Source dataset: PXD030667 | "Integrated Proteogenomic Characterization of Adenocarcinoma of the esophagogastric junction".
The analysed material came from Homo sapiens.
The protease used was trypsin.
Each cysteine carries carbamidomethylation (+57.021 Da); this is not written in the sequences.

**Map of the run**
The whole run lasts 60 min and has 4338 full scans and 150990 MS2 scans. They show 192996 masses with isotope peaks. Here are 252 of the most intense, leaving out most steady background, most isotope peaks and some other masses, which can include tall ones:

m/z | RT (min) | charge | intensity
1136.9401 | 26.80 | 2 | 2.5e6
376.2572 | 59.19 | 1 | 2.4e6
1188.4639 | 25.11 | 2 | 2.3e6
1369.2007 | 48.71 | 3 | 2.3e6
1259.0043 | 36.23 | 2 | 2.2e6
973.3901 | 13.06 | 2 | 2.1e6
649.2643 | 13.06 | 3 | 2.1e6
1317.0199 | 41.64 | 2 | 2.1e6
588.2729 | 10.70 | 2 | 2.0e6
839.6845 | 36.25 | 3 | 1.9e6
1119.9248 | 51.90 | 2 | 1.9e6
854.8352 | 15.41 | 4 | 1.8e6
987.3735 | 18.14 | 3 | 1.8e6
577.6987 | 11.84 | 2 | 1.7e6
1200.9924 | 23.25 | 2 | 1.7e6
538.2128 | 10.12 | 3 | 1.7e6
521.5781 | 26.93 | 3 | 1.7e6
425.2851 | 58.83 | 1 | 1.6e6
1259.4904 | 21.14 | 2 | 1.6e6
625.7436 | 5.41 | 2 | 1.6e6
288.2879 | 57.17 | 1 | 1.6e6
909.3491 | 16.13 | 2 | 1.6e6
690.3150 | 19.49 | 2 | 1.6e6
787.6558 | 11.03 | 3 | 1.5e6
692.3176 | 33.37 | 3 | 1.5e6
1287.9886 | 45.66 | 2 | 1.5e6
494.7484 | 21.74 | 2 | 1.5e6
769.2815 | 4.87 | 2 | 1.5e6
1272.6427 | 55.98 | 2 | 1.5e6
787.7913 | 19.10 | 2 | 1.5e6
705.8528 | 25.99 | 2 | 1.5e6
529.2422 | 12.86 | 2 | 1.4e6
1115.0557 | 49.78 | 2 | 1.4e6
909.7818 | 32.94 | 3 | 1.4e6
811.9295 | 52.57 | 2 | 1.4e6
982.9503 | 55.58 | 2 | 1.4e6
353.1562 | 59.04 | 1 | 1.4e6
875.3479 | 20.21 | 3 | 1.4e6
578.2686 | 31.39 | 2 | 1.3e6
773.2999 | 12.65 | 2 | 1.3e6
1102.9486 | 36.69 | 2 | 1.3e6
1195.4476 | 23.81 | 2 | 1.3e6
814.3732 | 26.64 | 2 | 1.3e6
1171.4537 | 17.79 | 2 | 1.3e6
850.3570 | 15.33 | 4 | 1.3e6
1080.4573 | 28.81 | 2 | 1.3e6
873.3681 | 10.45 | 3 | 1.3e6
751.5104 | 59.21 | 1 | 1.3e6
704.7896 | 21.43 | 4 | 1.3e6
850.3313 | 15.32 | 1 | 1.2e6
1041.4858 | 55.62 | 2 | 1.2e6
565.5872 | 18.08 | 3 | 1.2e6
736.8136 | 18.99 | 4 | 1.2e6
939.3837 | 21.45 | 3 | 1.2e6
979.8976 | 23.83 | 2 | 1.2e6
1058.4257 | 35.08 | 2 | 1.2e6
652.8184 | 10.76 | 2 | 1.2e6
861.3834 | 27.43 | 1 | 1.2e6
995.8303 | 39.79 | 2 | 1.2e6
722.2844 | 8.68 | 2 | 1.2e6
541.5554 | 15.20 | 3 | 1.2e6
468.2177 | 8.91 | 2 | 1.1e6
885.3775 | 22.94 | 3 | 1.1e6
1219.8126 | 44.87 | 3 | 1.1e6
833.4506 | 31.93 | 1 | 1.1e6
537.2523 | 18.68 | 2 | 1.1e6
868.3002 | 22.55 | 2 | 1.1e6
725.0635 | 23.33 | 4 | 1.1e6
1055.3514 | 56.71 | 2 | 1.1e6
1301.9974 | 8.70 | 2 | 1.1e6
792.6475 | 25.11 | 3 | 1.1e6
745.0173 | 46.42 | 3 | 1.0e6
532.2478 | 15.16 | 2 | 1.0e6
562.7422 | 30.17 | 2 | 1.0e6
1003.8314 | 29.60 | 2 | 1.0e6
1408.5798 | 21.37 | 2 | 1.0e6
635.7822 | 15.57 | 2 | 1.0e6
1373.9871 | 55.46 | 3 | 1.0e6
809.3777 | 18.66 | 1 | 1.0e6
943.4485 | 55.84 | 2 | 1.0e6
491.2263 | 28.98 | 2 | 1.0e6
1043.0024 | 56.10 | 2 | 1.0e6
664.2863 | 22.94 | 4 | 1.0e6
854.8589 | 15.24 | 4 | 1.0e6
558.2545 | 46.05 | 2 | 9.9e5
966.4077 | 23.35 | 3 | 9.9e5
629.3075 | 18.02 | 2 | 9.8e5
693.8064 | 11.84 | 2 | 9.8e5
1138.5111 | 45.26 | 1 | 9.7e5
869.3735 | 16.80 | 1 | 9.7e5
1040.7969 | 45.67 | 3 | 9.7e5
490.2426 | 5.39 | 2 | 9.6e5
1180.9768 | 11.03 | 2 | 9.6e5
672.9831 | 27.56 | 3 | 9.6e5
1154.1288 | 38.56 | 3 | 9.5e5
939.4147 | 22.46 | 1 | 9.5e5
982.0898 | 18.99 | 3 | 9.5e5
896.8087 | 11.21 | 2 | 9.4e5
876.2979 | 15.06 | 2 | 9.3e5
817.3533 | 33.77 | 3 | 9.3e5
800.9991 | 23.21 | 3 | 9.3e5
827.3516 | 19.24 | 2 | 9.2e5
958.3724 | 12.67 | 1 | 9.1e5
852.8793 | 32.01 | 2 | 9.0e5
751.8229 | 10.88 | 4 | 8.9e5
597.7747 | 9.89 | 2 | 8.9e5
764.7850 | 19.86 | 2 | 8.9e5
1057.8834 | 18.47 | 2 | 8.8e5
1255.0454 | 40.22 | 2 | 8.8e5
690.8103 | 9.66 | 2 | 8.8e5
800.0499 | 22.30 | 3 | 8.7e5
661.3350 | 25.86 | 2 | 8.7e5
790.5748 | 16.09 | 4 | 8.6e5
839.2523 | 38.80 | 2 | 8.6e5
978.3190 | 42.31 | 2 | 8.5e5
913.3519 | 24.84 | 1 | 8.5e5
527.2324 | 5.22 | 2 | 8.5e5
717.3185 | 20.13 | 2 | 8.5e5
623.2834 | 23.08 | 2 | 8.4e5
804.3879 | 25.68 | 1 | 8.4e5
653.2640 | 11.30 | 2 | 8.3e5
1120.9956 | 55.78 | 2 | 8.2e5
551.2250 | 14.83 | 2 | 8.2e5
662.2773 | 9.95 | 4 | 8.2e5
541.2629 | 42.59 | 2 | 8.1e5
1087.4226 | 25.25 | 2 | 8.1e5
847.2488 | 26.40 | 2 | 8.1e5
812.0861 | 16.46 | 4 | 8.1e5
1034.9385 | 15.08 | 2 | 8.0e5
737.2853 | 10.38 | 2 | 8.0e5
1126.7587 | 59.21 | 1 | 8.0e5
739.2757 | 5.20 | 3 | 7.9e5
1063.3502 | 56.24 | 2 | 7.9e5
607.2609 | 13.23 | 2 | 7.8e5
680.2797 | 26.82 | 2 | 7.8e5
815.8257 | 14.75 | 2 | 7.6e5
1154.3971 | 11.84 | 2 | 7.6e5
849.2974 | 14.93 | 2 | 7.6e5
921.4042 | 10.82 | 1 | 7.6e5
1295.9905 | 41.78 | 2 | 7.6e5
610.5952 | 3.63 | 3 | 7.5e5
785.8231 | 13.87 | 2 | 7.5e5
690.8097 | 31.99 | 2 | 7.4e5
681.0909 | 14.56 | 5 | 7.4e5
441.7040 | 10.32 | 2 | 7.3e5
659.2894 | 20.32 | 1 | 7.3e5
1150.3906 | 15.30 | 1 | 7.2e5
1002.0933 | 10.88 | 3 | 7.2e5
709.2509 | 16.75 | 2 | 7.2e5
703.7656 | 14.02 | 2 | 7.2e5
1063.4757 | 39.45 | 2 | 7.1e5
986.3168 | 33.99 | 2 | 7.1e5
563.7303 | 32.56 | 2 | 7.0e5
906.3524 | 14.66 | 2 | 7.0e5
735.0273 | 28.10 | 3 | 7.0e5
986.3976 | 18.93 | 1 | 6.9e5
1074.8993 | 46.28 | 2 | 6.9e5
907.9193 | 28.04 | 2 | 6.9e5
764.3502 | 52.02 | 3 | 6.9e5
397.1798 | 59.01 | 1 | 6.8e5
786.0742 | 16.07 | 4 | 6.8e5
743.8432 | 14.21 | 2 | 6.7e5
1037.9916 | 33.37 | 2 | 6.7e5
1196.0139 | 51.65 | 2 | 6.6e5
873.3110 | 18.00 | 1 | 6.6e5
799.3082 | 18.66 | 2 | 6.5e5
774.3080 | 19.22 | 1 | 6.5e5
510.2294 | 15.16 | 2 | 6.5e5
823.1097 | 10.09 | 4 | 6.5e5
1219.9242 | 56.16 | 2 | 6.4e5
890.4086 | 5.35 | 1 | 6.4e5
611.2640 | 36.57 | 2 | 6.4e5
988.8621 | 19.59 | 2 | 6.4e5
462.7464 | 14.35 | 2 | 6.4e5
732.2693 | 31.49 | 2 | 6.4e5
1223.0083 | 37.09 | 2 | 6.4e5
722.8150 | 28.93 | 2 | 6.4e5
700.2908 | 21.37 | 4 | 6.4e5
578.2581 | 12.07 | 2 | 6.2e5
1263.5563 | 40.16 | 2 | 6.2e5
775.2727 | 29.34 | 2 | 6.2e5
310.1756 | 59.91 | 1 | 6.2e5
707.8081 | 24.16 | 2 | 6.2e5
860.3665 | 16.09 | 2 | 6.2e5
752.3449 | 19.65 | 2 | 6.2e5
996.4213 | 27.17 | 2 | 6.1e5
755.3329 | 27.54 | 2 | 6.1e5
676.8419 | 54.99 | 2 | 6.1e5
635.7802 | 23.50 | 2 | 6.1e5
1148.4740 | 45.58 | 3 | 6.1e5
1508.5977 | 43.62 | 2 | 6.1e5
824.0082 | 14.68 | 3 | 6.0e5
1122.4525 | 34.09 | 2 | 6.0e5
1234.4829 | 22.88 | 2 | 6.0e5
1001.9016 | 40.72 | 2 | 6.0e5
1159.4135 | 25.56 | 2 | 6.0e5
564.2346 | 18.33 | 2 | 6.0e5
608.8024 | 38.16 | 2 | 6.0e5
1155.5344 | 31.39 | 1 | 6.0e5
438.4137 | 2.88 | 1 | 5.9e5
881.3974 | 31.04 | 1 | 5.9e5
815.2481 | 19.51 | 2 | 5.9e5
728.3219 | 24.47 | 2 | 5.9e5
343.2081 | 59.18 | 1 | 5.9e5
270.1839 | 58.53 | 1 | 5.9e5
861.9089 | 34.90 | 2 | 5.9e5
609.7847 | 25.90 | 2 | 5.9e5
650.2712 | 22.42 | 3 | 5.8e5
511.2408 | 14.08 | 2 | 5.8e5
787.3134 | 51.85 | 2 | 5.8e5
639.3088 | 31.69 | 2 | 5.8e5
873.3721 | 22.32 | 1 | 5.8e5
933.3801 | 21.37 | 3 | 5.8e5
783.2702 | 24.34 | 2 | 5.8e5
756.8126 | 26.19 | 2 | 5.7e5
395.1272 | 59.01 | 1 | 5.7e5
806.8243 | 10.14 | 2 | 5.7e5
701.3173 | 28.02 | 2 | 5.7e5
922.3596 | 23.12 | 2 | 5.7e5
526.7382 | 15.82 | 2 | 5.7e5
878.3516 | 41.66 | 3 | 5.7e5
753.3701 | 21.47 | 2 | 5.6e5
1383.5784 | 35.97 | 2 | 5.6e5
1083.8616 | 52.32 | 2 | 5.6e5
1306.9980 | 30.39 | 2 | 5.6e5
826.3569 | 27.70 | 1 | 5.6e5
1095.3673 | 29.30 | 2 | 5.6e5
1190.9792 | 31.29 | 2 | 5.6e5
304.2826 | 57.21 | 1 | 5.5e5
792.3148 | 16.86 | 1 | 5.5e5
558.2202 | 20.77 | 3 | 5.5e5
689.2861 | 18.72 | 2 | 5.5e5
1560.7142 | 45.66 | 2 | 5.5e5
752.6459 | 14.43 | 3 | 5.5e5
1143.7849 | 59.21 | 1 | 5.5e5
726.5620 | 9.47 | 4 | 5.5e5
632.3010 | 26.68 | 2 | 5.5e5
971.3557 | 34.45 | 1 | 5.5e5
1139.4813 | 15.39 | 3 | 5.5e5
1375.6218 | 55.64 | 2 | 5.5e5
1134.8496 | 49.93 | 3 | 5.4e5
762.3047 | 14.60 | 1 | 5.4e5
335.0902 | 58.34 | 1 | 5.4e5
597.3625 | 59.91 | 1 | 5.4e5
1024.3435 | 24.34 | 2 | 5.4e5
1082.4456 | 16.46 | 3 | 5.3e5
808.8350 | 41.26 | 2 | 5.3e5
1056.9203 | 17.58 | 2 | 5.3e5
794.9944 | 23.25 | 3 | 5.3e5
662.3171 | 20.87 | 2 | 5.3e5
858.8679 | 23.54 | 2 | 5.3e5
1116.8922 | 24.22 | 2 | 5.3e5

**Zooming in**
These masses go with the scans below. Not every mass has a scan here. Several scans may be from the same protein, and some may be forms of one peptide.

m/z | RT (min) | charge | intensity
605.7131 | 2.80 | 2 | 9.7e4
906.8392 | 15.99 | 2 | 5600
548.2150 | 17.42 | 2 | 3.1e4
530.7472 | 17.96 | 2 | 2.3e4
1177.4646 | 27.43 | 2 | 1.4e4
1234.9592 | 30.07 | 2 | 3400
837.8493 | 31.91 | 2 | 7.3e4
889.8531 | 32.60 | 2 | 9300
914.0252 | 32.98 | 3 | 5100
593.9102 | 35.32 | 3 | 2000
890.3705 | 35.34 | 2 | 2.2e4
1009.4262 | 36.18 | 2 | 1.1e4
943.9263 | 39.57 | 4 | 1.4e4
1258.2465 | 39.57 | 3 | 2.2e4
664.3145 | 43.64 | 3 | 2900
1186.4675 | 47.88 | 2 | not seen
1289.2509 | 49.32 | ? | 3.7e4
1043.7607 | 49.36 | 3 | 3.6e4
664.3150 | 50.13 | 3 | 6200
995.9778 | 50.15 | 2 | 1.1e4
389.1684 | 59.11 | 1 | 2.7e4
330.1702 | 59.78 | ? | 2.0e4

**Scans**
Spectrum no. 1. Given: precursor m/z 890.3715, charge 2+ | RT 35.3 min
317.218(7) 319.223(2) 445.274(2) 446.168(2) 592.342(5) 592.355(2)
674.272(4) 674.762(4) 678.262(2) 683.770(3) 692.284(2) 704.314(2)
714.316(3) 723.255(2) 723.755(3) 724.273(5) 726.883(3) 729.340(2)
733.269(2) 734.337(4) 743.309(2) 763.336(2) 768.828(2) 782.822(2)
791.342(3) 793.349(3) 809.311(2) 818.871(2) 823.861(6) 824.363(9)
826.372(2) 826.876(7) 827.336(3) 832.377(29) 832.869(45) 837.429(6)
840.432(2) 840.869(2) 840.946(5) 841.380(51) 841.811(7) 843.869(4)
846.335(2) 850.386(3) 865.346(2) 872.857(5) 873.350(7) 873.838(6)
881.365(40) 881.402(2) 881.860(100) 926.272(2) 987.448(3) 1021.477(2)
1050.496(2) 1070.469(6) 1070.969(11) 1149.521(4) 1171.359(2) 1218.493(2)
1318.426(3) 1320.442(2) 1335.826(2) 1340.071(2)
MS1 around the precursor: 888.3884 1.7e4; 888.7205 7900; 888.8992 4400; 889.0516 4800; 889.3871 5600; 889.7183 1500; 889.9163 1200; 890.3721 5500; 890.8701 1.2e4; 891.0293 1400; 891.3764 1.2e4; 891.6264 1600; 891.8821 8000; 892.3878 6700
Peaks accounted for:
317.218  y(3)
445.274  y(4)
592.342  y(5)
723.255  b(12)-H2O(2+)
723.755  b(12)-NH3(2+)
782.822  y(13)(2+)
837.429  y(7)
841.380  parent-H3PO4(2+)
881.365  parent-H2O(2+)
881.860  parent-NH3(2+)
1171.359  b(10)-NH3
1318.426  b(11)-NH3
Best hit: QSS[+79.9663]SSRDDNMFQIGK - very low, 35% or QSSS[+79.9663]SRDDNMFQIGK - very low, 25% or QSSSS[+79.9663]RDDNMFQIGK - very low, 25% or QS[+79.9663]SSSRDDNMFQIGK - very low, 10%
The doubt is over which residue is modified.

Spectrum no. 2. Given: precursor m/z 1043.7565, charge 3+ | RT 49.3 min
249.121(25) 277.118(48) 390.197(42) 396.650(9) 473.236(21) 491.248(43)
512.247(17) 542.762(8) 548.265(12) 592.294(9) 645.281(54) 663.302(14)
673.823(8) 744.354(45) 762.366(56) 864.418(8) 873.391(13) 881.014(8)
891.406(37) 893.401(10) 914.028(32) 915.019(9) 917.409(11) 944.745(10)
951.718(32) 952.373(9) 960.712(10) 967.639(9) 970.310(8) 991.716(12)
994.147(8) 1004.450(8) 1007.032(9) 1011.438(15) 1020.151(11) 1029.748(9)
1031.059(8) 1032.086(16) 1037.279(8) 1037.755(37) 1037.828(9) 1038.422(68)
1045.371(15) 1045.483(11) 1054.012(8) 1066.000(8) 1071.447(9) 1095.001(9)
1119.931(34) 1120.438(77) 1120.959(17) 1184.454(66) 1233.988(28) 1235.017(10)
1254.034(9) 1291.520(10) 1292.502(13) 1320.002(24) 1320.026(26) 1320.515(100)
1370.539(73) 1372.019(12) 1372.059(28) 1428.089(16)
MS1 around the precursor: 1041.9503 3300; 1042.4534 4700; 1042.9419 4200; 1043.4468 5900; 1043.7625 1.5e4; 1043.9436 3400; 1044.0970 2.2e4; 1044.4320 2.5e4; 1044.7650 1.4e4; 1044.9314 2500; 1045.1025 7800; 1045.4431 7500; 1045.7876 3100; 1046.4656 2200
Peaks accounted for:
249.121  a(2)
277.118  b(2)
390.197  b(3)
473.236  b(4)-H2O
491.248  b(4)
548.265  b(5)
645.281  b(6)-H2O
663.302  b(6)
744.354  b(7)-H2O
762.366  b(7)
873.391  b(8)-H2O
891.406  b(8)
914.028  y(23)(3+)
951.718  y(24)(3+)
1037.755  parent-H2O(3+)
1071.447  b(19)-H3PO4(2+)
1119.931  y(18)(2+)
1120.438  b(19)(2+)
1184.454  y(19)(2+)
1233.988  y(20)(2+)
1291.520  y(21)(2+)
1320.026  y(22)(2+)
1370.539  y(23)(2+)
Best hit: EFITGDVEPTDAESEWHS[+79.9663]ENEEEEKL - medium, 65% or EFITGDVEPTDAES[+79.9663]EWHSENEEEEKL - very low, 20%
The doubt is over which residue is modified.

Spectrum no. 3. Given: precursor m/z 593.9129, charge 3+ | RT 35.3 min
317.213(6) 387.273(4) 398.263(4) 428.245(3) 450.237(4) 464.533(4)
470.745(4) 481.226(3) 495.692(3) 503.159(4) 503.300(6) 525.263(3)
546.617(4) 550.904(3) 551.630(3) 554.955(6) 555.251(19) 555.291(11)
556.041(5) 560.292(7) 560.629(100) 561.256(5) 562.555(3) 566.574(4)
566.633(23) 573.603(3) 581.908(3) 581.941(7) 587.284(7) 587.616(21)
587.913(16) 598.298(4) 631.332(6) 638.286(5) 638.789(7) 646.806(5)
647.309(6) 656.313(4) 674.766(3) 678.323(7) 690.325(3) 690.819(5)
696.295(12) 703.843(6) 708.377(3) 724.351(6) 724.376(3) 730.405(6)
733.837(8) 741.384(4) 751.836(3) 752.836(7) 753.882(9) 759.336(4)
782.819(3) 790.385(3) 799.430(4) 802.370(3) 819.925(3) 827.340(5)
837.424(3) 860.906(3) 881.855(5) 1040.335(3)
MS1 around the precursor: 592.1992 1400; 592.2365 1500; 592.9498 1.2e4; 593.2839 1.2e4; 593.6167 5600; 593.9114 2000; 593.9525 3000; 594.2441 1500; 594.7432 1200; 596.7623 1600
Peaks accounted for:
317.213  y(3)
428.245  y(4)-NH3
561.256  parent-H3PO4(3+)
587.913  parent-H2O(3+)
646.806  y(11)-H3PO4(2+)
647.309  y(11)-H3PO4(2+) isotope
690.325  y(12)-H3PO4(2+)
733.837  y(13)-H3PO4(2+)
782.819  y(13)(2+)
837.424  y(7)
1040.335  b(9)-NH3
Best hit: QSSSS[+79.9663]RDDNMFQIGK - medium, 80% or QSSS[+79.9663]SRDDNMFQIGK - very low, 10%
The doubt is over which residue is modified.

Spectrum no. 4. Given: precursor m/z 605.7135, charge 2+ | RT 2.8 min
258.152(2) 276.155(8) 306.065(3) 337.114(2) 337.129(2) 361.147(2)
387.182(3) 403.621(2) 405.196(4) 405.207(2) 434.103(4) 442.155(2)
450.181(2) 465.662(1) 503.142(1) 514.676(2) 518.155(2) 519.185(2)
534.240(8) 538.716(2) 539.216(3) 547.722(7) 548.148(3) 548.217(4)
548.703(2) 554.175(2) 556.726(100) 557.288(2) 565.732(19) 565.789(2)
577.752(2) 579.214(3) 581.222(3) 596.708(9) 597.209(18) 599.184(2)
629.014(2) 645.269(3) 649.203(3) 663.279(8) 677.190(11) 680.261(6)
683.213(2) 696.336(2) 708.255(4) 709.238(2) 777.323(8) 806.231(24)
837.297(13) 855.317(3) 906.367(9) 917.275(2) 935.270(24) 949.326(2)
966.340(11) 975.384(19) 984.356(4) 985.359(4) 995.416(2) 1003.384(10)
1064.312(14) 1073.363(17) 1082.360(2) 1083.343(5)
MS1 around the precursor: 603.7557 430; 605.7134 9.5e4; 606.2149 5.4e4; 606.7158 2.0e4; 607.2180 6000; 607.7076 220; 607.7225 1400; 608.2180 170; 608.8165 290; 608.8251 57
Peaks accounted for:
276.155  y(2)
387.182  y(3)-H2O
403.621  b(6)(2+)
405.196  y(3)
434.103  b(3)
534.240  y(4)
548.148  b(4)
556.726  parent-H3PO4(2+)
579.214  b(5)-H3PO4
596.708  parent-H2O(2+)
645.269  y(5)-H2O
663.279  y(5)
677.190  b(5)
708.255  b(6)-H3PO4
777.323  y(6)
806.231  b(6)
837.297  b(7)-H3PO4
906.367  y(7)
935.270  b(7)
966.340  b(8)-H3PO4
975.384  y(8)-H3PO4
1064.312  b(8)
1073.363  y(8)
Best hit: HS[+79.9663]ENEEEEK - high, 99%

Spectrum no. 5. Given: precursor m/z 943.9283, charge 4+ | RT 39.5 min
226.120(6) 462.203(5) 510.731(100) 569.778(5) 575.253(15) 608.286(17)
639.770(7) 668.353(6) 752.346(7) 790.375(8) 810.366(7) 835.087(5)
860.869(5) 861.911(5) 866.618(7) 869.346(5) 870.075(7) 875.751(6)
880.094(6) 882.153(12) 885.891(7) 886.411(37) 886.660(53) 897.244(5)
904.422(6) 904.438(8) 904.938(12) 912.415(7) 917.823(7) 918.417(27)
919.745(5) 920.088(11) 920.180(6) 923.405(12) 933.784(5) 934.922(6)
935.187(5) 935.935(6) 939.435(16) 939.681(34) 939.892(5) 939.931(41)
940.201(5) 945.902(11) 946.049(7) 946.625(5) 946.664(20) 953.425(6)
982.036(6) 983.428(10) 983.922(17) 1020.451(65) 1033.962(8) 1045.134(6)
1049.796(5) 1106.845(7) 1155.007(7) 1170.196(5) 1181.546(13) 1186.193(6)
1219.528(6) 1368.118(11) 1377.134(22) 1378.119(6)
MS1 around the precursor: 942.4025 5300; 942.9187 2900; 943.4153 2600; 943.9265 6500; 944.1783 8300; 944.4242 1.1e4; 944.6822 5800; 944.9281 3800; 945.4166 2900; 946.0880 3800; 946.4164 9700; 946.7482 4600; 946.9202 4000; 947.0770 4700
Peaks accounted for:
226.120  PQ internal
462.203  y(11)(2+)
510.731  y(12)(2+)
575.253  y(13)(2+)
608.286  y(6)
639.770  y(14)(2+)
668.353  b(12)(2+)
752.346  y(8)
790.375  b(14)(2+)
886.411  y(34)(4+)
886.660  y(34)(4+) isotope
904.438  b(16)(2+)
904.938  b(16)(2+) isotope
918.417  b(24)(3+)
923.405  y(11)
934.922  y(19)(2+)
939.435  parent-H2O(4+)
939.681  parent-NH3(4+)
939.931  parent-NH3(4+) isotope
983.428  y(20)(2+)
983.922  y(20)(2+) isotope
1020.451  y(12)
1155.007  y(23)(2+)
1181.546  y(34)(3+)
1219.528  y(24)(2+)
1368.118  b(24)-H2O(2+)
1377.134  b(24)(2+)
Best hit: ETPQGELRPEVVEDEVPRS[+79.9663]PVAEEPGGGGSSSSEAK - fairly high, 85%

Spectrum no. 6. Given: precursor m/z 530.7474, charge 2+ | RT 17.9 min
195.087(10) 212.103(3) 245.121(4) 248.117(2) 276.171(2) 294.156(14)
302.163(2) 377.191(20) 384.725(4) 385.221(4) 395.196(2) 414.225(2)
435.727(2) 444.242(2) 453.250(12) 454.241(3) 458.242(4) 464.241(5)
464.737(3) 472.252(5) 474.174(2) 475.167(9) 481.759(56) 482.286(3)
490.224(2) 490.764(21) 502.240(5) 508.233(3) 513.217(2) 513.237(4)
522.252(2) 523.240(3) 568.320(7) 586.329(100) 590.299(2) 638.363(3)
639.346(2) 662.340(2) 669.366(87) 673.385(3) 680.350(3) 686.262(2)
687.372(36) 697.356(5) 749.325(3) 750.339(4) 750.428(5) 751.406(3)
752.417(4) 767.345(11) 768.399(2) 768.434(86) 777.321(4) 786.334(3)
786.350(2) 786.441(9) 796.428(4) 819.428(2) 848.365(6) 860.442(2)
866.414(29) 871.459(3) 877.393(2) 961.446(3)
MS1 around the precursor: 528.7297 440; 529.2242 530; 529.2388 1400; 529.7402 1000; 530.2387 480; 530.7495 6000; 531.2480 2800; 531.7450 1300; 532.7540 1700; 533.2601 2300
Peaks accounted for:
195.087  b(2)
212.103  PN internal
245.121  y(2)-NH3
294.156  b(3)
377.191  b(4)-H3PO4
384.725  y(7)-H3PO4(2+)
453.250  y(8)-H3PO4(2+)
472.252  y(4)-NH3
475.167  b(4)
481.759  parent-H3PO4(2+)
502.240  y(8)(2+)
568.320  y(5)-H2O
586.329  y(5)
669.366  y(6)-H3PO4
686.262  b(6)
749.325  y(6)-H2O
767.345  y(6)
768.434  y(7)-H3PO4
866.414  y(7)
Best hit: GHVT[+79.9663]PNLSR - high, 99%

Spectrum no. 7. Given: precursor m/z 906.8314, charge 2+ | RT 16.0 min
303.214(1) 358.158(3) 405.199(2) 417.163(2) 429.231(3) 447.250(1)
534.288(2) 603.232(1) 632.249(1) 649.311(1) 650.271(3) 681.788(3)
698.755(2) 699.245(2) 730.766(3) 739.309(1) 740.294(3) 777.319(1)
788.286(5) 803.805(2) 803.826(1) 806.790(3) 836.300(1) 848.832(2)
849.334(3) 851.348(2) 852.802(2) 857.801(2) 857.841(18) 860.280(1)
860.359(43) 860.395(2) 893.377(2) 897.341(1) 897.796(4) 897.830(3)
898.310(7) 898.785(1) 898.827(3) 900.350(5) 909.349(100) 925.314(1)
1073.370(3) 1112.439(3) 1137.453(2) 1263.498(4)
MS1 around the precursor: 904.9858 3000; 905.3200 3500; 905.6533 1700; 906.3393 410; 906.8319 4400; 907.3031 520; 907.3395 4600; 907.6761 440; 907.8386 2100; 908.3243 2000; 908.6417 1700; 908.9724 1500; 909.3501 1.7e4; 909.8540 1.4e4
Relative to scan 4, the neutral mass is about 602.24 Da heavier. Recurring here: that scan's y(3), y(6) and y(8).
Peaks accounted for:
405.199  y(3)
417.163  b(4)
603.232  b(5)
698.755  y(10)(2+)
740.294  b(6)
777.319  y(6)
806.790  y(12)(2+)
857.841  parent-H3PO4(2+)
897.830  parent-H2O(2+)
898.310  parent-NH3(2+)
1073.370  y(8)
1112.439  y(9)-H3PO4
Best hit: AESEWHS[+79.9663]ENEEEEK - medium, 75%

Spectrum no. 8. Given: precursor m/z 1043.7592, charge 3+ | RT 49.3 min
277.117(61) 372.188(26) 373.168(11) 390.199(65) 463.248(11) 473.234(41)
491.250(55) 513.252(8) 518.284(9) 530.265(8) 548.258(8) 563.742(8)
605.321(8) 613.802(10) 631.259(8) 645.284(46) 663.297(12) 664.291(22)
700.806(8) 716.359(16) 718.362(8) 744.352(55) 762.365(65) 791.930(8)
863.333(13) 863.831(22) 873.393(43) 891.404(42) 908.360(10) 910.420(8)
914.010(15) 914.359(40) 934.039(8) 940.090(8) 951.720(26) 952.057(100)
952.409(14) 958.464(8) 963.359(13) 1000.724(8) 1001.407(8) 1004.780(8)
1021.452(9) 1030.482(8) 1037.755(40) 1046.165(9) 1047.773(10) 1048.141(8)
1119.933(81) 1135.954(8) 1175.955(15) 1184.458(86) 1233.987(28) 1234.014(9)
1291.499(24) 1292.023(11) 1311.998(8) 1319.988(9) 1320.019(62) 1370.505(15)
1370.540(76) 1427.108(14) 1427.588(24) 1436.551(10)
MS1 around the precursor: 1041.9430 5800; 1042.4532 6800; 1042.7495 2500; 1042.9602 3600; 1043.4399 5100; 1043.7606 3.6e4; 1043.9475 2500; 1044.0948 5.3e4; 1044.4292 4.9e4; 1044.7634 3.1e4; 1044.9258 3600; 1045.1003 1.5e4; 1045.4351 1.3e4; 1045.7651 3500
Peaks accounted for:
277.117  b(2)
372.188  b(3)-H2O
373.168  TGDV internal
390.199  b(3)
473.234  b(4)-H2O
491.250  b(4)
518.284  y(4)
530.265  b(5)-H2O
645.284  b(6)-H2O
663.297  b(6)
744.352  b(7)-H2O
762.365  b(7)
863.333  y(13)(2+)
863.831  y(13)(2+) isotope
873.393  b(8)-H2O
891.404  b(8)
951.720  y(24)(3+)
963.359  y(15)(2+)
1037.755  parent-H2O(3+)
1119.933  y(18)(2+)
1175.955  y(19)-NH3(2+)
1184.458  y(19)(2+)
1233.987  y(20)(2+)
1291.499  y(21)(2+)
1320.019  y(22)(2+)
1370.540  y(23)(2+)
Best hit: EFITGDVEPTDAESEWHS[+79.9663]ENEEEEKL - medium, 65% or EFITGDVEPTDAES[+79.9663]EWHSENEEEEKL - very low, 20%
The doubt is over which residue is modified.

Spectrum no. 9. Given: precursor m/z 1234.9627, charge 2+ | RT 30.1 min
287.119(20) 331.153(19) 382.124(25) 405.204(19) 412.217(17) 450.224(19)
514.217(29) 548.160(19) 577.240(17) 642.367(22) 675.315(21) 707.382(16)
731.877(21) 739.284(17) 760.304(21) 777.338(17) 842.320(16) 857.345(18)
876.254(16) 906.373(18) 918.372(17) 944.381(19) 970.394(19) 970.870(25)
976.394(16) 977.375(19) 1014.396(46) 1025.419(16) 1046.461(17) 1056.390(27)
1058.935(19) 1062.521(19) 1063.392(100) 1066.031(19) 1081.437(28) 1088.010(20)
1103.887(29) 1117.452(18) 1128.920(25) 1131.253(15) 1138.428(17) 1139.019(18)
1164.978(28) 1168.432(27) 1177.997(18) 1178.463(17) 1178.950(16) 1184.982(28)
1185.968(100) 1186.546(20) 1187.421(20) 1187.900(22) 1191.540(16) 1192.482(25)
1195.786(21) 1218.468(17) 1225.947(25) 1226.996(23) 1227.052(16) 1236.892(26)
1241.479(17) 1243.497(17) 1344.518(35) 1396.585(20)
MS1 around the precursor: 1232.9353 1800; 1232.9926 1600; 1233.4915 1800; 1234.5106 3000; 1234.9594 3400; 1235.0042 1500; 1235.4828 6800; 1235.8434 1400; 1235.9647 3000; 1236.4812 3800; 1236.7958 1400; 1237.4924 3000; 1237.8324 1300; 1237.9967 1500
Peaks accounted for:
405.204  y(3)
514.217  PTDAE internal
760.304  y(6)-NH3
777.338  y(6)
857.345  b(8)
906.373  y(7)
944.381  b(9)
1014.396  y(17)-H3PO4(2+)
1063.392  y(17)(2+)
1168.432  y(19)-H2O(2+)
1185.968  parent-H3PO4(2+)
1225.947  parent-H2O(2+)
1241.479  b(11)-H2O
1396.585  b(12)
Best hit: DVEPTDAESEWHS[+79.9663]ENEEEEK - very low, 30% or DVEPTDAES[+79.9663]EWHSENEEEEK - very low, 5%
The doubt is over which residue is modified.

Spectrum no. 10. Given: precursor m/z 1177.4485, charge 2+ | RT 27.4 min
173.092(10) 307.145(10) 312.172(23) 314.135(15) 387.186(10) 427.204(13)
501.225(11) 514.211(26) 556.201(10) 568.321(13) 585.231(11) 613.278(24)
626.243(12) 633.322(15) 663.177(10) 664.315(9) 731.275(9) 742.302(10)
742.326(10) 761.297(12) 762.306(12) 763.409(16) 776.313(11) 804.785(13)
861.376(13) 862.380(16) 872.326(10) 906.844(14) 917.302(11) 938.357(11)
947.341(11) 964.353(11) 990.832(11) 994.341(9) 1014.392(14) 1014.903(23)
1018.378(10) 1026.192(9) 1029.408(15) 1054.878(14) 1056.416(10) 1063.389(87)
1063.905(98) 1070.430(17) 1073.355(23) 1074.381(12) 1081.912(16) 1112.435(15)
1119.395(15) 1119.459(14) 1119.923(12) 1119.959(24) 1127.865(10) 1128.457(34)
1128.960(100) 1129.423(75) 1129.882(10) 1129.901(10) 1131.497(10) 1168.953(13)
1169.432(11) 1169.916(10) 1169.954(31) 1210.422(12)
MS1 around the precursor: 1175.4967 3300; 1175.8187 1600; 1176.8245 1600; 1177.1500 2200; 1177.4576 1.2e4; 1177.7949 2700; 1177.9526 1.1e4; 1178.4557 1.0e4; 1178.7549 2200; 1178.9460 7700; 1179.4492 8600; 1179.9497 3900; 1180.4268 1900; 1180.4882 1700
Peaks accounted for:
314.135  PTD internal
387.186  y(3)-H2O
514.211  PTDAE internal
613.278  b(6)
742.326  b(7)
906.844  y(14)(2+)
964.353  y(15)(2+)
1014.392  y(17)-H3PO4(2+)
1014.903  y(17)-H3PO4(2+) isotope
1054.878  y(17)-NH3(2+)
1063.389  y(17)(2+)
1073.355  y(8)
1112.435  y(9)-H3PO4
1119.395  y(18)-NH3(2+)
1128.457  parent-H3PO4(2+)
1168.953  parent-NH3(2+)
1210.422  y(9)
Best hit: VEPTDAESEWHS[+79.9663]ENEEEEK - medium, 80%

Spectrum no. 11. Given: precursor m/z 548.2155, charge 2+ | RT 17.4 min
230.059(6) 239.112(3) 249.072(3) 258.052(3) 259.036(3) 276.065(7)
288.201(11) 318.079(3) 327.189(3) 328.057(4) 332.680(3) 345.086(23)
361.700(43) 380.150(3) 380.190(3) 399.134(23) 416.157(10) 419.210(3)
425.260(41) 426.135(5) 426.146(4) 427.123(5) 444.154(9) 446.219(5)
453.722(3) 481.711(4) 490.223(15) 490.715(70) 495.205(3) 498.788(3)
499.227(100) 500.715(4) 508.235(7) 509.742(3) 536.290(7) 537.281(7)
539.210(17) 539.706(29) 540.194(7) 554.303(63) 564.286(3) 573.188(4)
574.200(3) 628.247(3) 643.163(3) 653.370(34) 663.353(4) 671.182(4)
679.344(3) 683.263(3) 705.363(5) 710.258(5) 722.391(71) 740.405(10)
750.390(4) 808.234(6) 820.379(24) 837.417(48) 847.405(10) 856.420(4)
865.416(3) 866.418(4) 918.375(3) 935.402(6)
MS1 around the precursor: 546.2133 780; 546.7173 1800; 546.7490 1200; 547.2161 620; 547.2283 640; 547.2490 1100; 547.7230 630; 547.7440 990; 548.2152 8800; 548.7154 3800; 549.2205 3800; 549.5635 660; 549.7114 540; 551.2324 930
Peaks accounted for:
258.052  b(2)-H2O
276.065  b(2)
288.201  y(2)
327.189  y(5)(2+)
345.086  b(3)-H3PO4
361.700  y(6)-H3PO4(2+)
380.190  EHL internal
419.210  y(7)-H3PO4(2+)
425.260  y(3)
444.154  b(4)-H3PO4
499.227  parent-H3PO4(2+)
536.290  y(4)-H2O
537.281  y(4)-NH3
539.210  parent-H2O(2+)
539.706  parent-NH3(2+)
554.303  y(4)
573.188  b(5)-H3PO4
653.370  y(5)
671.182  b(5)
710.258  b(6)-H3PO4
722.391  y(6)-H3PO4
808.234  b(6)
820.379  y(6)
837.417  y(7)-H3PO4
918.375  y(7)-NH3
935.402  y(7)
Best hit: CDS[+79.9663]VEHLR - high, 99%

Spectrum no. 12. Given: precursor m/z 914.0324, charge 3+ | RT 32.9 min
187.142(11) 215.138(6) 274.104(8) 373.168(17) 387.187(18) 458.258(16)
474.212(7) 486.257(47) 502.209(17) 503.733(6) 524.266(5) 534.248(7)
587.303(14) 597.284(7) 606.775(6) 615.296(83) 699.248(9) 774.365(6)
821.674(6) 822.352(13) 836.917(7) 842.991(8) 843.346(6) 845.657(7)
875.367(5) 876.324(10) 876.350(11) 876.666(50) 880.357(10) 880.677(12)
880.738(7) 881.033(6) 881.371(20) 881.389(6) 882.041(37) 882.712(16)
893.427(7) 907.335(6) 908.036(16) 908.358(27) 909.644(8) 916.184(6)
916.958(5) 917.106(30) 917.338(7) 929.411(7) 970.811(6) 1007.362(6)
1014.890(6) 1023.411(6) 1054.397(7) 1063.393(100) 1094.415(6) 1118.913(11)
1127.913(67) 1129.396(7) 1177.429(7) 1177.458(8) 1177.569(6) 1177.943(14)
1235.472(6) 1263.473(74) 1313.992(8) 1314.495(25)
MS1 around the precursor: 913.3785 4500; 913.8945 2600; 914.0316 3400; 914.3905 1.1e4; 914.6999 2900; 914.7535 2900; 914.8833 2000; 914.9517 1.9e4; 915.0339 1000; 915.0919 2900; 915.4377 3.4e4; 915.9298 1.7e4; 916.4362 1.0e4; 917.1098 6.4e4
Peaks accounted for:
187.142  a(2)
215.138  b(2)
274.104  TGD internal
373.168  TGDV internal
387.187  b(4)
458.258  a(5)
486.257  b(5)
534.248  y(4)
587.303  a(6)
597.284  b(6)-H2O
615.296  b(6)
881.371  parent-H3PO4(3+)
908.036  parent-H2O(3+)
908.358  parent-NH3(3+)
1054.397  y(17)-H2O(2+)
1063.393  y(17)(2+)
1118.913  y(18)-H2O(2+)
1127.913  y(18)(2+)
1177.458  y(19)(2+)
1263.473  y(21)(2+)
1313.992  y(22)(2+)
Best hit: ITGDVEPTDAESEWHS[+79.9663]ENEEEEK - medium, 70% or ITGDVEPTDAES[+79.9663]EWHSENEEEEK - very low, 10%
The doubt is over which residue is modified.

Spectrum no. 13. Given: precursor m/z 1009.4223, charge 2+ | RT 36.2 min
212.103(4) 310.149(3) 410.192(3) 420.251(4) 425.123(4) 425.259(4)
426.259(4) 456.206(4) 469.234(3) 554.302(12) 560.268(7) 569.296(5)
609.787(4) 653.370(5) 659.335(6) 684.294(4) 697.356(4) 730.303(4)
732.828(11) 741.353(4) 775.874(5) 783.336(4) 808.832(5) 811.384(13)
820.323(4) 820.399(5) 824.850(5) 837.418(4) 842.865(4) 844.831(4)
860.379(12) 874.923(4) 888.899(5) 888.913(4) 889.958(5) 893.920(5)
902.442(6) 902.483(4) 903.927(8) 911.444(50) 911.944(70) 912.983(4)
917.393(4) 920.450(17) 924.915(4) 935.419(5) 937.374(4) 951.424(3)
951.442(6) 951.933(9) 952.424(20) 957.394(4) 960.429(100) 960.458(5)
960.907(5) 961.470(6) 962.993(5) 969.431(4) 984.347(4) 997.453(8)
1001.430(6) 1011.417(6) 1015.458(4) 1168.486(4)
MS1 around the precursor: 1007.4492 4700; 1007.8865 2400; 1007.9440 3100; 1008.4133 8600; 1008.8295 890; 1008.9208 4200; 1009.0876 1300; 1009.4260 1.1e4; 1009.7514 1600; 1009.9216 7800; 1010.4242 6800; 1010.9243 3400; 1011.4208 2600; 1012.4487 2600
Against scan 11, this peptide measures about 922.41 Da heavier. Recurring here: that scan's y(3), y(4) and y(5).
Peaks accounted for:
425.259  y(3)
456.206  b(5)-H3PO4
554.302  y(4)
569.296  b(6)-H3PO4
653.370  y(5)
697.356  b(7)-H3PO4
732.828  y(11)(2+)
741.353  y(12)-H3PO4(2+)
824.850  y(13)-H3PO4(2+)
837.418  y(7)-H3PO4
860.379  y(14)-H3PO4(2+)
917.393  y(7)-H2O
960.429  parent-H3PO4(2+)
997.453  y(8)-H3PO4
Best hit: TVAS[+79.9663]DLQKCDS[+79.9663]VEHLR - fairly high, 90% or T[+79.9663]VASDLQKCDS[+79.9663]VEHLR - very low, 10%
The doubt is over which residue is modified.

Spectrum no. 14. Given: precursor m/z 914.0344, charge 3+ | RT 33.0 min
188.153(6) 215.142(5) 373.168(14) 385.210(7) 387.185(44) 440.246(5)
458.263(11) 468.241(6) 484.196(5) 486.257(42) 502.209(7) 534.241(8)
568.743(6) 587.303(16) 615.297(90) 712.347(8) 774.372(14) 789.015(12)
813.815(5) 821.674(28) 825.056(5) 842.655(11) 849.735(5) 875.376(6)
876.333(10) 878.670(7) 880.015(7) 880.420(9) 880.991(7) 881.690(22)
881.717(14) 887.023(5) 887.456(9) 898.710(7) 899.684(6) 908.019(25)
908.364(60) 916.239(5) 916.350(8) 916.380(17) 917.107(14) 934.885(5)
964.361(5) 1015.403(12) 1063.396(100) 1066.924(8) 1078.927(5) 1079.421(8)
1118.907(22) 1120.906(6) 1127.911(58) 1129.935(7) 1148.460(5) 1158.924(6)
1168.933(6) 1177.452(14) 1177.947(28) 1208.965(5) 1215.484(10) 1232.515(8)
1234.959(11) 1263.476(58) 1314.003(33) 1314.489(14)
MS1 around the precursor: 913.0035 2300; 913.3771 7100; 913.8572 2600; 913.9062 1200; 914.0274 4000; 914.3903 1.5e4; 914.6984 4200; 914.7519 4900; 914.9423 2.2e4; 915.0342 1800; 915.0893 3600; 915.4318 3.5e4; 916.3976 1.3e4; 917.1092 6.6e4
Peaks accounted for:
215.142  b(2)
387.185  b(4)
458.263  a(5)
468.241  b(5)-H2O
486.257  b(5)
534.241  y(4)
587.303  a(6)
615.297  b(6)
712.347  b(7)
842.655  y(21)(3+)
876.333  y(22)(3+)
908.019  parent-H2O(3+)
908.364  parent-NH3(3+)
964.361  y(15)(2+)
1063.396  y(17)(2+)
1078.927  y(18)-H3PO4(2+)
1079.421  y(18)-H3PO4(2+) isotope
1118.907  y(18)-H2O(2+)
1127.911  y(18)(2+)
1168.933  y(19)-NH3(2+)
1177.452  y(19)(2+)
1177.947  y(19)(2+) isotope
1234.959  y(20)(2+)
1263.476  y(21)(2+)
1314.003  y(22)(2+)
Best hit: ITGDVEPTDAESEWHS[+79.9663]ENEEEEK - medium, 75% or ITGDVEPTDAES[+79.9663]EWHSENEEEEK - very low, 10%
The doubt is over which residue is modified.

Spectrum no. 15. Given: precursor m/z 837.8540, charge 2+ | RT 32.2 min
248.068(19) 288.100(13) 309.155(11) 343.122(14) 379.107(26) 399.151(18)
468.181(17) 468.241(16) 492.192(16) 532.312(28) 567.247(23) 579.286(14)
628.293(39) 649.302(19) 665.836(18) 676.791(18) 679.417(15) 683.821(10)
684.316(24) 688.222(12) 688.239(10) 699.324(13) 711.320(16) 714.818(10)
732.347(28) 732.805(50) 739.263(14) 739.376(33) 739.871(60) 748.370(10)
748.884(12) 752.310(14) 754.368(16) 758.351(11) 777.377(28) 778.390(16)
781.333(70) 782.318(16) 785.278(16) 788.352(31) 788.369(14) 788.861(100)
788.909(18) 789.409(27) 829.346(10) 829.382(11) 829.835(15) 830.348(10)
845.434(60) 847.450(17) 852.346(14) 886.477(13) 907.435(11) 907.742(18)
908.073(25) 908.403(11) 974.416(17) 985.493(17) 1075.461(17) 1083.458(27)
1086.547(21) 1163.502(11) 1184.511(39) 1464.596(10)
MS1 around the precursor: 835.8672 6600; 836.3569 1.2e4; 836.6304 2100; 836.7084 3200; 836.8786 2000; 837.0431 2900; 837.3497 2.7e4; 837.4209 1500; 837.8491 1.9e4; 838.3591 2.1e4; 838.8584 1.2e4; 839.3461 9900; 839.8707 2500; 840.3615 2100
Peaks accounted for: no ion series assigned
Best hit: none found

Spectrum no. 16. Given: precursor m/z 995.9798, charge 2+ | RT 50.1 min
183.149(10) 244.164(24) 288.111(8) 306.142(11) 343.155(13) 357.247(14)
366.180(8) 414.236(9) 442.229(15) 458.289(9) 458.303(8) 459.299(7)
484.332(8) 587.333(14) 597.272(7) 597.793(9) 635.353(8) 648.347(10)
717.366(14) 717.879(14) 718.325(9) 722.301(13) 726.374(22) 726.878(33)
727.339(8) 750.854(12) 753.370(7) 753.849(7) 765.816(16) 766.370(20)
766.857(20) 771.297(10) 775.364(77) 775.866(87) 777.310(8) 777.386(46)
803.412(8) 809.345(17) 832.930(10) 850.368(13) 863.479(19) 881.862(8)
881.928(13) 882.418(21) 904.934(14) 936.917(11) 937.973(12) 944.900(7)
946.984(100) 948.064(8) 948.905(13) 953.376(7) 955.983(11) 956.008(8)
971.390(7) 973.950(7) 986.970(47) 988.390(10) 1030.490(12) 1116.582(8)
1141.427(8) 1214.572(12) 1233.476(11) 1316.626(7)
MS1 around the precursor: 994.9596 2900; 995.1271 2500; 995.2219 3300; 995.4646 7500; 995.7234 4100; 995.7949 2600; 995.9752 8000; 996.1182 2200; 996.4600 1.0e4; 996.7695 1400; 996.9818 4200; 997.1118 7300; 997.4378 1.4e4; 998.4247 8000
Peaks accounted for:
244.164  y(2)
343.155  b(3)
357.247  y(3)
442.229  b(4)
458.303  y(4)
587.333  y(5)
597.272  b(11)-H3PO4(2+)
718.325  y(12)-NH3(2+)
726.374  y(13)-H3PO4(2+)
726.878  y(13)-H3PO4(2+) isotope
766.370  y(13)-H2O(2+)
766.857  y(13)-NH3(2+)
775.364  y(13)(2+)
775.866  y(13)(2+) isotope
777.386  b(7)
809.345  b(14)-NH3(2+)
832.930  y(15)-H3PO4(2+)
863.479  y(7)
881.928  y(15)(2+)
946.984  parent-H3PO4(2+)
986.970  parent-H2O(2+)
1030.490  b(10)-H3PO4
1116.582  y(10)-H3PO4
1214.572  y(10)
Best hit: LDNVPHTPS[+79.9663]SYIETLPK - medium, 80% or LDNVPHTPSS[+79.9663]YIETLPK - very low, 15%
The doubt is over which residue is modified.

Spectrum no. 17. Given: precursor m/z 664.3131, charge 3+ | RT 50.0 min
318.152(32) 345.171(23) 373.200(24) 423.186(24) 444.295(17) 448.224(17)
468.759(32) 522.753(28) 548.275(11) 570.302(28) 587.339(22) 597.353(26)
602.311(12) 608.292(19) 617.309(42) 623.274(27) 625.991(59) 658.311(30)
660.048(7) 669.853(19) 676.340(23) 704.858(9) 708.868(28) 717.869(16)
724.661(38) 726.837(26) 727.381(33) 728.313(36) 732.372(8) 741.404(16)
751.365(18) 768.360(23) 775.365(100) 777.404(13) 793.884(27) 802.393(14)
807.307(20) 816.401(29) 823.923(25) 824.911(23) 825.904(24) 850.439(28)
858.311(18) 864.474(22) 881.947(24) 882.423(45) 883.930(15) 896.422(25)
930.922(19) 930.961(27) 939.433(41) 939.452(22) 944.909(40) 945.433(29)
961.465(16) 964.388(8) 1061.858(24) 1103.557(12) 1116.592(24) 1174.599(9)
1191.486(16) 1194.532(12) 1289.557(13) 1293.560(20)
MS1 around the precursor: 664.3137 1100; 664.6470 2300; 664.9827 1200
Peaks accounted for:
587.339  y(5)
658.311  y(11)(2+)
676.340  b(6)
726.837  y(12)(2+)
775.365  y(13)(2+)
824.911  y(14)(2+)
930.922  y(16)-NH3(2+)
939.433  y(16)(2+)
961.465  b(9)
1116.592  y(10)-H3PO4
Best hit: LDNVPHTPSS[+79.9663]YIETLPK - low, 60% or LDNVPHTPS[+79.9663]SYIETLPK - very low, 15% or LDNVPHTPSSY[+79.9663]IETLPK - very low, 10% or LDNVPHT[+79.9663]PSSYIETLPK - very low, 5%
The doubt is over which residue is modified.

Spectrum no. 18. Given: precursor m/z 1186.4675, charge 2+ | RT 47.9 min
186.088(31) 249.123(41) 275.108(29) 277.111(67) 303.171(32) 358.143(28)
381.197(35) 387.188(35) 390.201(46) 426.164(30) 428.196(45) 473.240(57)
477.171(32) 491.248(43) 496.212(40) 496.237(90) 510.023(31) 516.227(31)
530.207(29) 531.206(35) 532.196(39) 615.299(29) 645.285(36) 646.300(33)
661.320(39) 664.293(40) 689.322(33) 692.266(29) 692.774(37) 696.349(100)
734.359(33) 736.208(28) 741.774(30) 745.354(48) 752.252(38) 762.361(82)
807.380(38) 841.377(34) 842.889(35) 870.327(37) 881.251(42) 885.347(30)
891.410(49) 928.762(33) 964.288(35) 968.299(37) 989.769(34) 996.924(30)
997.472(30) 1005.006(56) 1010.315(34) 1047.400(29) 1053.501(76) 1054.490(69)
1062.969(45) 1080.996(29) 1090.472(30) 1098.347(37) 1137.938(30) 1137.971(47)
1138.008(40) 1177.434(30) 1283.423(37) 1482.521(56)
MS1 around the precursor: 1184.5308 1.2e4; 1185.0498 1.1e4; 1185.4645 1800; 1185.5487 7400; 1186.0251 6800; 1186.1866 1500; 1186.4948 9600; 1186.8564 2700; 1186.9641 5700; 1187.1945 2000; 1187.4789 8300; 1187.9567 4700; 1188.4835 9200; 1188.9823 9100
Peaks accounted for:
249.123  a(2)
387.188  ITGD internal
390.201  b(3)
473.240  b(4)-H2O
491.248  b(4)
645.285  b(6)-H2O
692.266  y(12)-H3PO4(2+)
752.252  y(5)
762.361  b(7)
870.327  y(7)-H3PO4
891.410  b(8)
968.299  y(7)
1283.423  y(10)
Best hit: EFITGDVEPTDAESEWHS[+79.9663]EN - medium, 70% or EFITGDVEPTDAES[+79.9663]EWHSEN - very low, 10%
The doubt is over which residue is modified.

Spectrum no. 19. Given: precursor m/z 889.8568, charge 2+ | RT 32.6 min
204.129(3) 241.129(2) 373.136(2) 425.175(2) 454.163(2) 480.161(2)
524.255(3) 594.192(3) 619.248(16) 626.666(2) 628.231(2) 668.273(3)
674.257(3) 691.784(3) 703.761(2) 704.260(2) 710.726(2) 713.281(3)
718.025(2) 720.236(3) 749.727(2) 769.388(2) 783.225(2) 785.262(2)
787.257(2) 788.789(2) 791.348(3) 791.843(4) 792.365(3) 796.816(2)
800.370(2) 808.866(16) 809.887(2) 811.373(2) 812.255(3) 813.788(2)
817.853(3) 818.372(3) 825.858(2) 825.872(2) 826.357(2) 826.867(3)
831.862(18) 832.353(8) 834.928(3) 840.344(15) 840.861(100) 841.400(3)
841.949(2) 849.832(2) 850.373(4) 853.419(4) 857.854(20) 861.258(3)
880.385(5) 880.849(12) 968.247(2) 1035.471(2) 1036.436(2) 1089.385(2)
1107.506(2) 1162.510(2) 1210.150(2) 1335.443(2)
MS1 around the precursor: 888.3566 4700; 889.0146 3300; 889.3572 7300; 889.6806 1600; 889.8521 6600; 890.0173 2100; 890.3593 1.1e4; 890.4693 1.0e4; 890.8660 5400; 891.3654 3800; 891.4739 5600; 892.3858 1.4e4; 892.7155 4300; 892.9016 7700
Peaks accounted for:
373.136  b(4)
594.192  b(10)(2+)
713.281  b(7)-H3PO4
840.861  parent-H3PO4(2+)
853.419  y(7)
857.854  parent-CH4SO(2+)
880.849  parent-H2O(2+)
1089.385  b(10)-H3PO4
Best hit: [-17.0265]-QSSSS[+79.9663]RDDNM[+15.9949]FQIGK - low, 60% or [-17.0265]-QS[+79.9663]SSSRDDNM[+15.9949]FQIGK - very low, 10% or [-17.0265]-QSSS[+79.9663]SRDDNM[+15.9949]FQIGK - very low, 10% or [-17.0265]-QSS[+79.9663]SSRDDNM[+15.9949]FQIGK - very low, 5%
The doubt is over which residue is modified.

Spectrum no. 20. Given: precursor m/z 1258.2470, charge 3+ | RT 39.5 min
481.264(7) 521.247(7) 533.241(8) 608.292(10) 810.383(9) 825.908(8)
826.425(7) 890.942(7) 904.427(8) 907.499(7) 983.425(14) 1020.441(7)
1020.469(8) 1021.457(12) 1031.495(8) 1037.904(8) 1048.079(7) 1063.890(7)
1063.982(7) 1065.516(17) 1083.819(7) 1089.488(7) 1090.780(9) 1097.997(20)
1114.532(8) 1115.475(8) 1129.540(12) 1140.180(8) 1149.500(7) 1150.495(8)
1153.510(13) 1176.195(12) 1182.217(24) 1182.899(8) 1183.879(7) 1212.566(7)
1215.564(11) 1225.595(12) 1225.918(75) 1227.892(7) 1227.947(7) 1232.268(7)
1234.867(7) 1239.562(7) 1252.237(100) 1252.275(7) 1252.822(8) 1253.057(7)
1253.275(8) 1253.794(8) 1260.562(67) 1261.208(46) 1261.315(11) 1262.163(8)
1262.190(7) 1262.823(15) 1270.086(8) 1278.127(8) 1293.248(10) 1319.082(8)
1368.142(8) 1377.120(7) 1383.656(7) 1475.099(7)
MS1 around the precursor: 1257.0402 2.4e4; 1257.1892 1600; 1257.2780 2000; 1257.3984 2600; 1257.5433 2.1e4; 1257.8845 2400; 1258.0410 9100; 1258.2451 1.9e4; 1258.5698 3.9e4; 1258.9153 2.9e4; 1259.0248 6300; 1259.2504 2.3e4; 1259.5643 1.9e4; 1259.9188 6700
Peaks accounted for:
521.247  y(5)
608.292  y(6)
904.427  b(16)(2+)
983.425  y(20)(2+)
1020.469  y(12)
1065.516  b(19)-H3PO4(2+)
1114.532  b(19)(2+)
1149.500  y(13)
1150.495  y(13) isotope
1212.566  b(21)(2+)
1225.595  parent-H3PO4(3+)
1239.562  b(22)-NH3(2+)
1252.237  parent-H2O(3+)
1260.562  y(25)-NH3(2+)
1368.142  b(24)-H2O(2+)
1377.120  b(24)(2+)
Best hit: ETPQGELRPEVVEDEVPRS[+79.9663]PVAEEPGGGGSSSSEAK - low, 45% or ET[+79.9663]PQGELRPEVVEDEVPRSPVAEEPGGGGSSSSEAK - very low, 10%
The doubt is over which residue is modified.

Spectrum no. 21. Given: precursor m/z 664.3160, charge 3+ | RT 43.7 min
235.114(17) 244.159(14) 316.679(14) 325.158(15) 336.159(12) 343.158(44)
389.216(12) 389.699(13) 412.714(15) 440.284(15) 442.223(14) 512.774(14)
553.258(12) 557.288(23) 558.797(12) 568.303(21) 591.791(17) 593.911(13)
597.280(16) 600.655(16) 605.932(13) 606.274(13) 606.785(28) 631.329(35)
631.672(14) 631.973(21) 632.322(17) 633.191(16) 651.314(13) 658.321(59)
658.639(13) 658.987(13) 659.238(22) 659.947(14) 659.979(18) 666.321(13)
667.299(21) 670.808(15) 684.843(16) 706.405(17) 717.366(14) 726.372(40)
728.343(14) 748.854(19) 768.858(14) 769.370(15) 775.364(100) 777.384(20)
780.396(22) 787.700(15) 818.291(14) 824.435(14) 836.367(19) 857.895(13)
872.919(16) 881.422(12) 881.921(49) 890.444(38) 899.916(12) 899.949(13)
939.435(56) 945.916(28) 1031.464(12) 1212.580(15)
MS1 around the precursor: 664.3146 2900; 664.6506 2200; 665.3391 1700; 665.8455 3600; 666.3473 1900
Peaks accounted for:
244.159  y(2)
343.158  b(3)
440.284  y(4)-H3PO4
442.223  b(4)
558.797  y(10)-H3PO4(2+)
597.280  b(11)-H2O(2+)
606.274  b(11)(2+)
631.672  parent-H3PO4(3+)
658.321  y(11)(2+)
658.639  parent-NH3(3+)
667.299  y(5)
726.372  y(13)-H3PO4(2+)
768.858  b(14)-H3PO4(2+)
775.364  y(13)(2+)
777.384  b(7)
780.396  y(6)
872.919  y(15)-H2O(2+)
881.921  y(15)(2+)
890.444  y(16)-H3PO4(2+)
939.435  y(16)(2+)
1031.464  b(10)-NH3
Best hit: LDNVPHTPSSYIET[+79.9663]LPK - medium, 80% or LDNVPHTPSS[+79.9663]YIETLPK - very low, 10% or LDNVPHTPS[+79.9663]SYIETLPK - very low, 5%
The doubt is over which residue is modified.

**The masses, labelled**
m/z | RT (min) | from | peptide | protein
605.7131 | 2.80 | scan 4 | HS[+79.9663]ENEEEEK | NAP1L4
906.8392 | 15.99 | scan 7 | AESEWHS[+79.9663]ENEEEEK (uncertain) | NAP1L4, if the peptide is right
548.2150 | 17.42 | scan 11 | CDS[+79.9663]VEHLR | SH3BP5L
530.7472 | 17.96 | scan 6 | GHVT[+79.9663]PNLSR | GRAMD1A
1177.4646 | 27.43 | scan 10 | VEPTDAESEWHS[+79.9663]ENEEEEK (uncertain) | NAP1L4, if the peptide is right
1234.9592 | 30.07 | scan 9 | DVEPTDAESEWHS[+79.9663]ENEEEEK (only a guess) | NAP1L4, if the peptide is right
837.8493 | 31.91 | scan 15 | unknown | -
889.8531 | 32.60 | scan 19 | [-17.0265]-QSSSS[+79.9663]RDDNM[+15.9949]FQIGK (site uncertain) | SUB1
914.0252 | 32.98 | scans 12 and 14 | ITGDVEPTDAESEWHS[+79.9663]ENEEEEK (site uncertain) | NAP1L4
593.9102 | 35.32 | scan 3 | QSSSS[+79.9663]RDDNMFQIGK (site uncertain) | SUB1
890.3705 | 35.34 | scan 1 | QSS[+79.9663]SSRDDNMFQIGK (site uncertain) | SUB1
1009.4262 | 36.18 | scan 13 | TVAS[+79.9663]DLQKCDS[+79.9663]VEHLR (site uncertain) | SH3BP5L
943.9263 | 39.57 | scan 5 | ETPQGELRPEVVEDEVPRS[+79.9663]PVAEEPGGGGSSSSEAK | SH3BP5L
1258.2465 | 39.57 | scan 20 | ETPQGELRPEVVEDEVPRS[+79.9663]PVAEEPGGGGSSSSEAK (only a guess) | SH3BP5L, if the peptide is right
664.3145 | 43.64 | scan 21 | LDNVPHTPSSYIET[+79.9663]LPK (site uncertain) | NAP1L4
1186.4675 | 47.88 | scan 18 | EFITGDVEPTDAESEWHS[+79.9663]EN (uncertain) | NAP1L4, if the peptide is right
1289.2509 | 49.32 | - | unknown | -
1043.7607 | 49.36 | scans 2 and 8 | EFITGDVEPTDAESEWHS[+79.9663]ENEEEEKL (site uncertain) | NAP1L4
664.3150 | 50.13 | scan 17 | LDNVPHTPSS[+79.9663]YIETLPK (site uncertain) | NAP1L4
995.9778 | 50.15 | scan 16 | LDNVPHTPS[+79.9663]SYIETLPK (site uncertain) | NAP1L4
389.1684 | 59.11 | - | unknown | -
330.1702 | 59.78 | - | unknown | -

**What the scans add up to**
- Scans 2, 4, 8, 12, 14, 16, 17 and 21: 4 peptides of Nucleosome assembly protein 1-like 4 (NAP1L4, Q99733). These scans cover residues 45-61 and 108-133 of its 375 residues. Scans 7, 9, 10 and 18 may belong here too.
- Scans 5, 11 and 13: 3 peptides of SH3 domain-binding protein 5-like (SH3BP5L, Q7L8J4). These scans cover residues 12-47 and 340-355 of its 393 residues. Scan 20 may belong here too.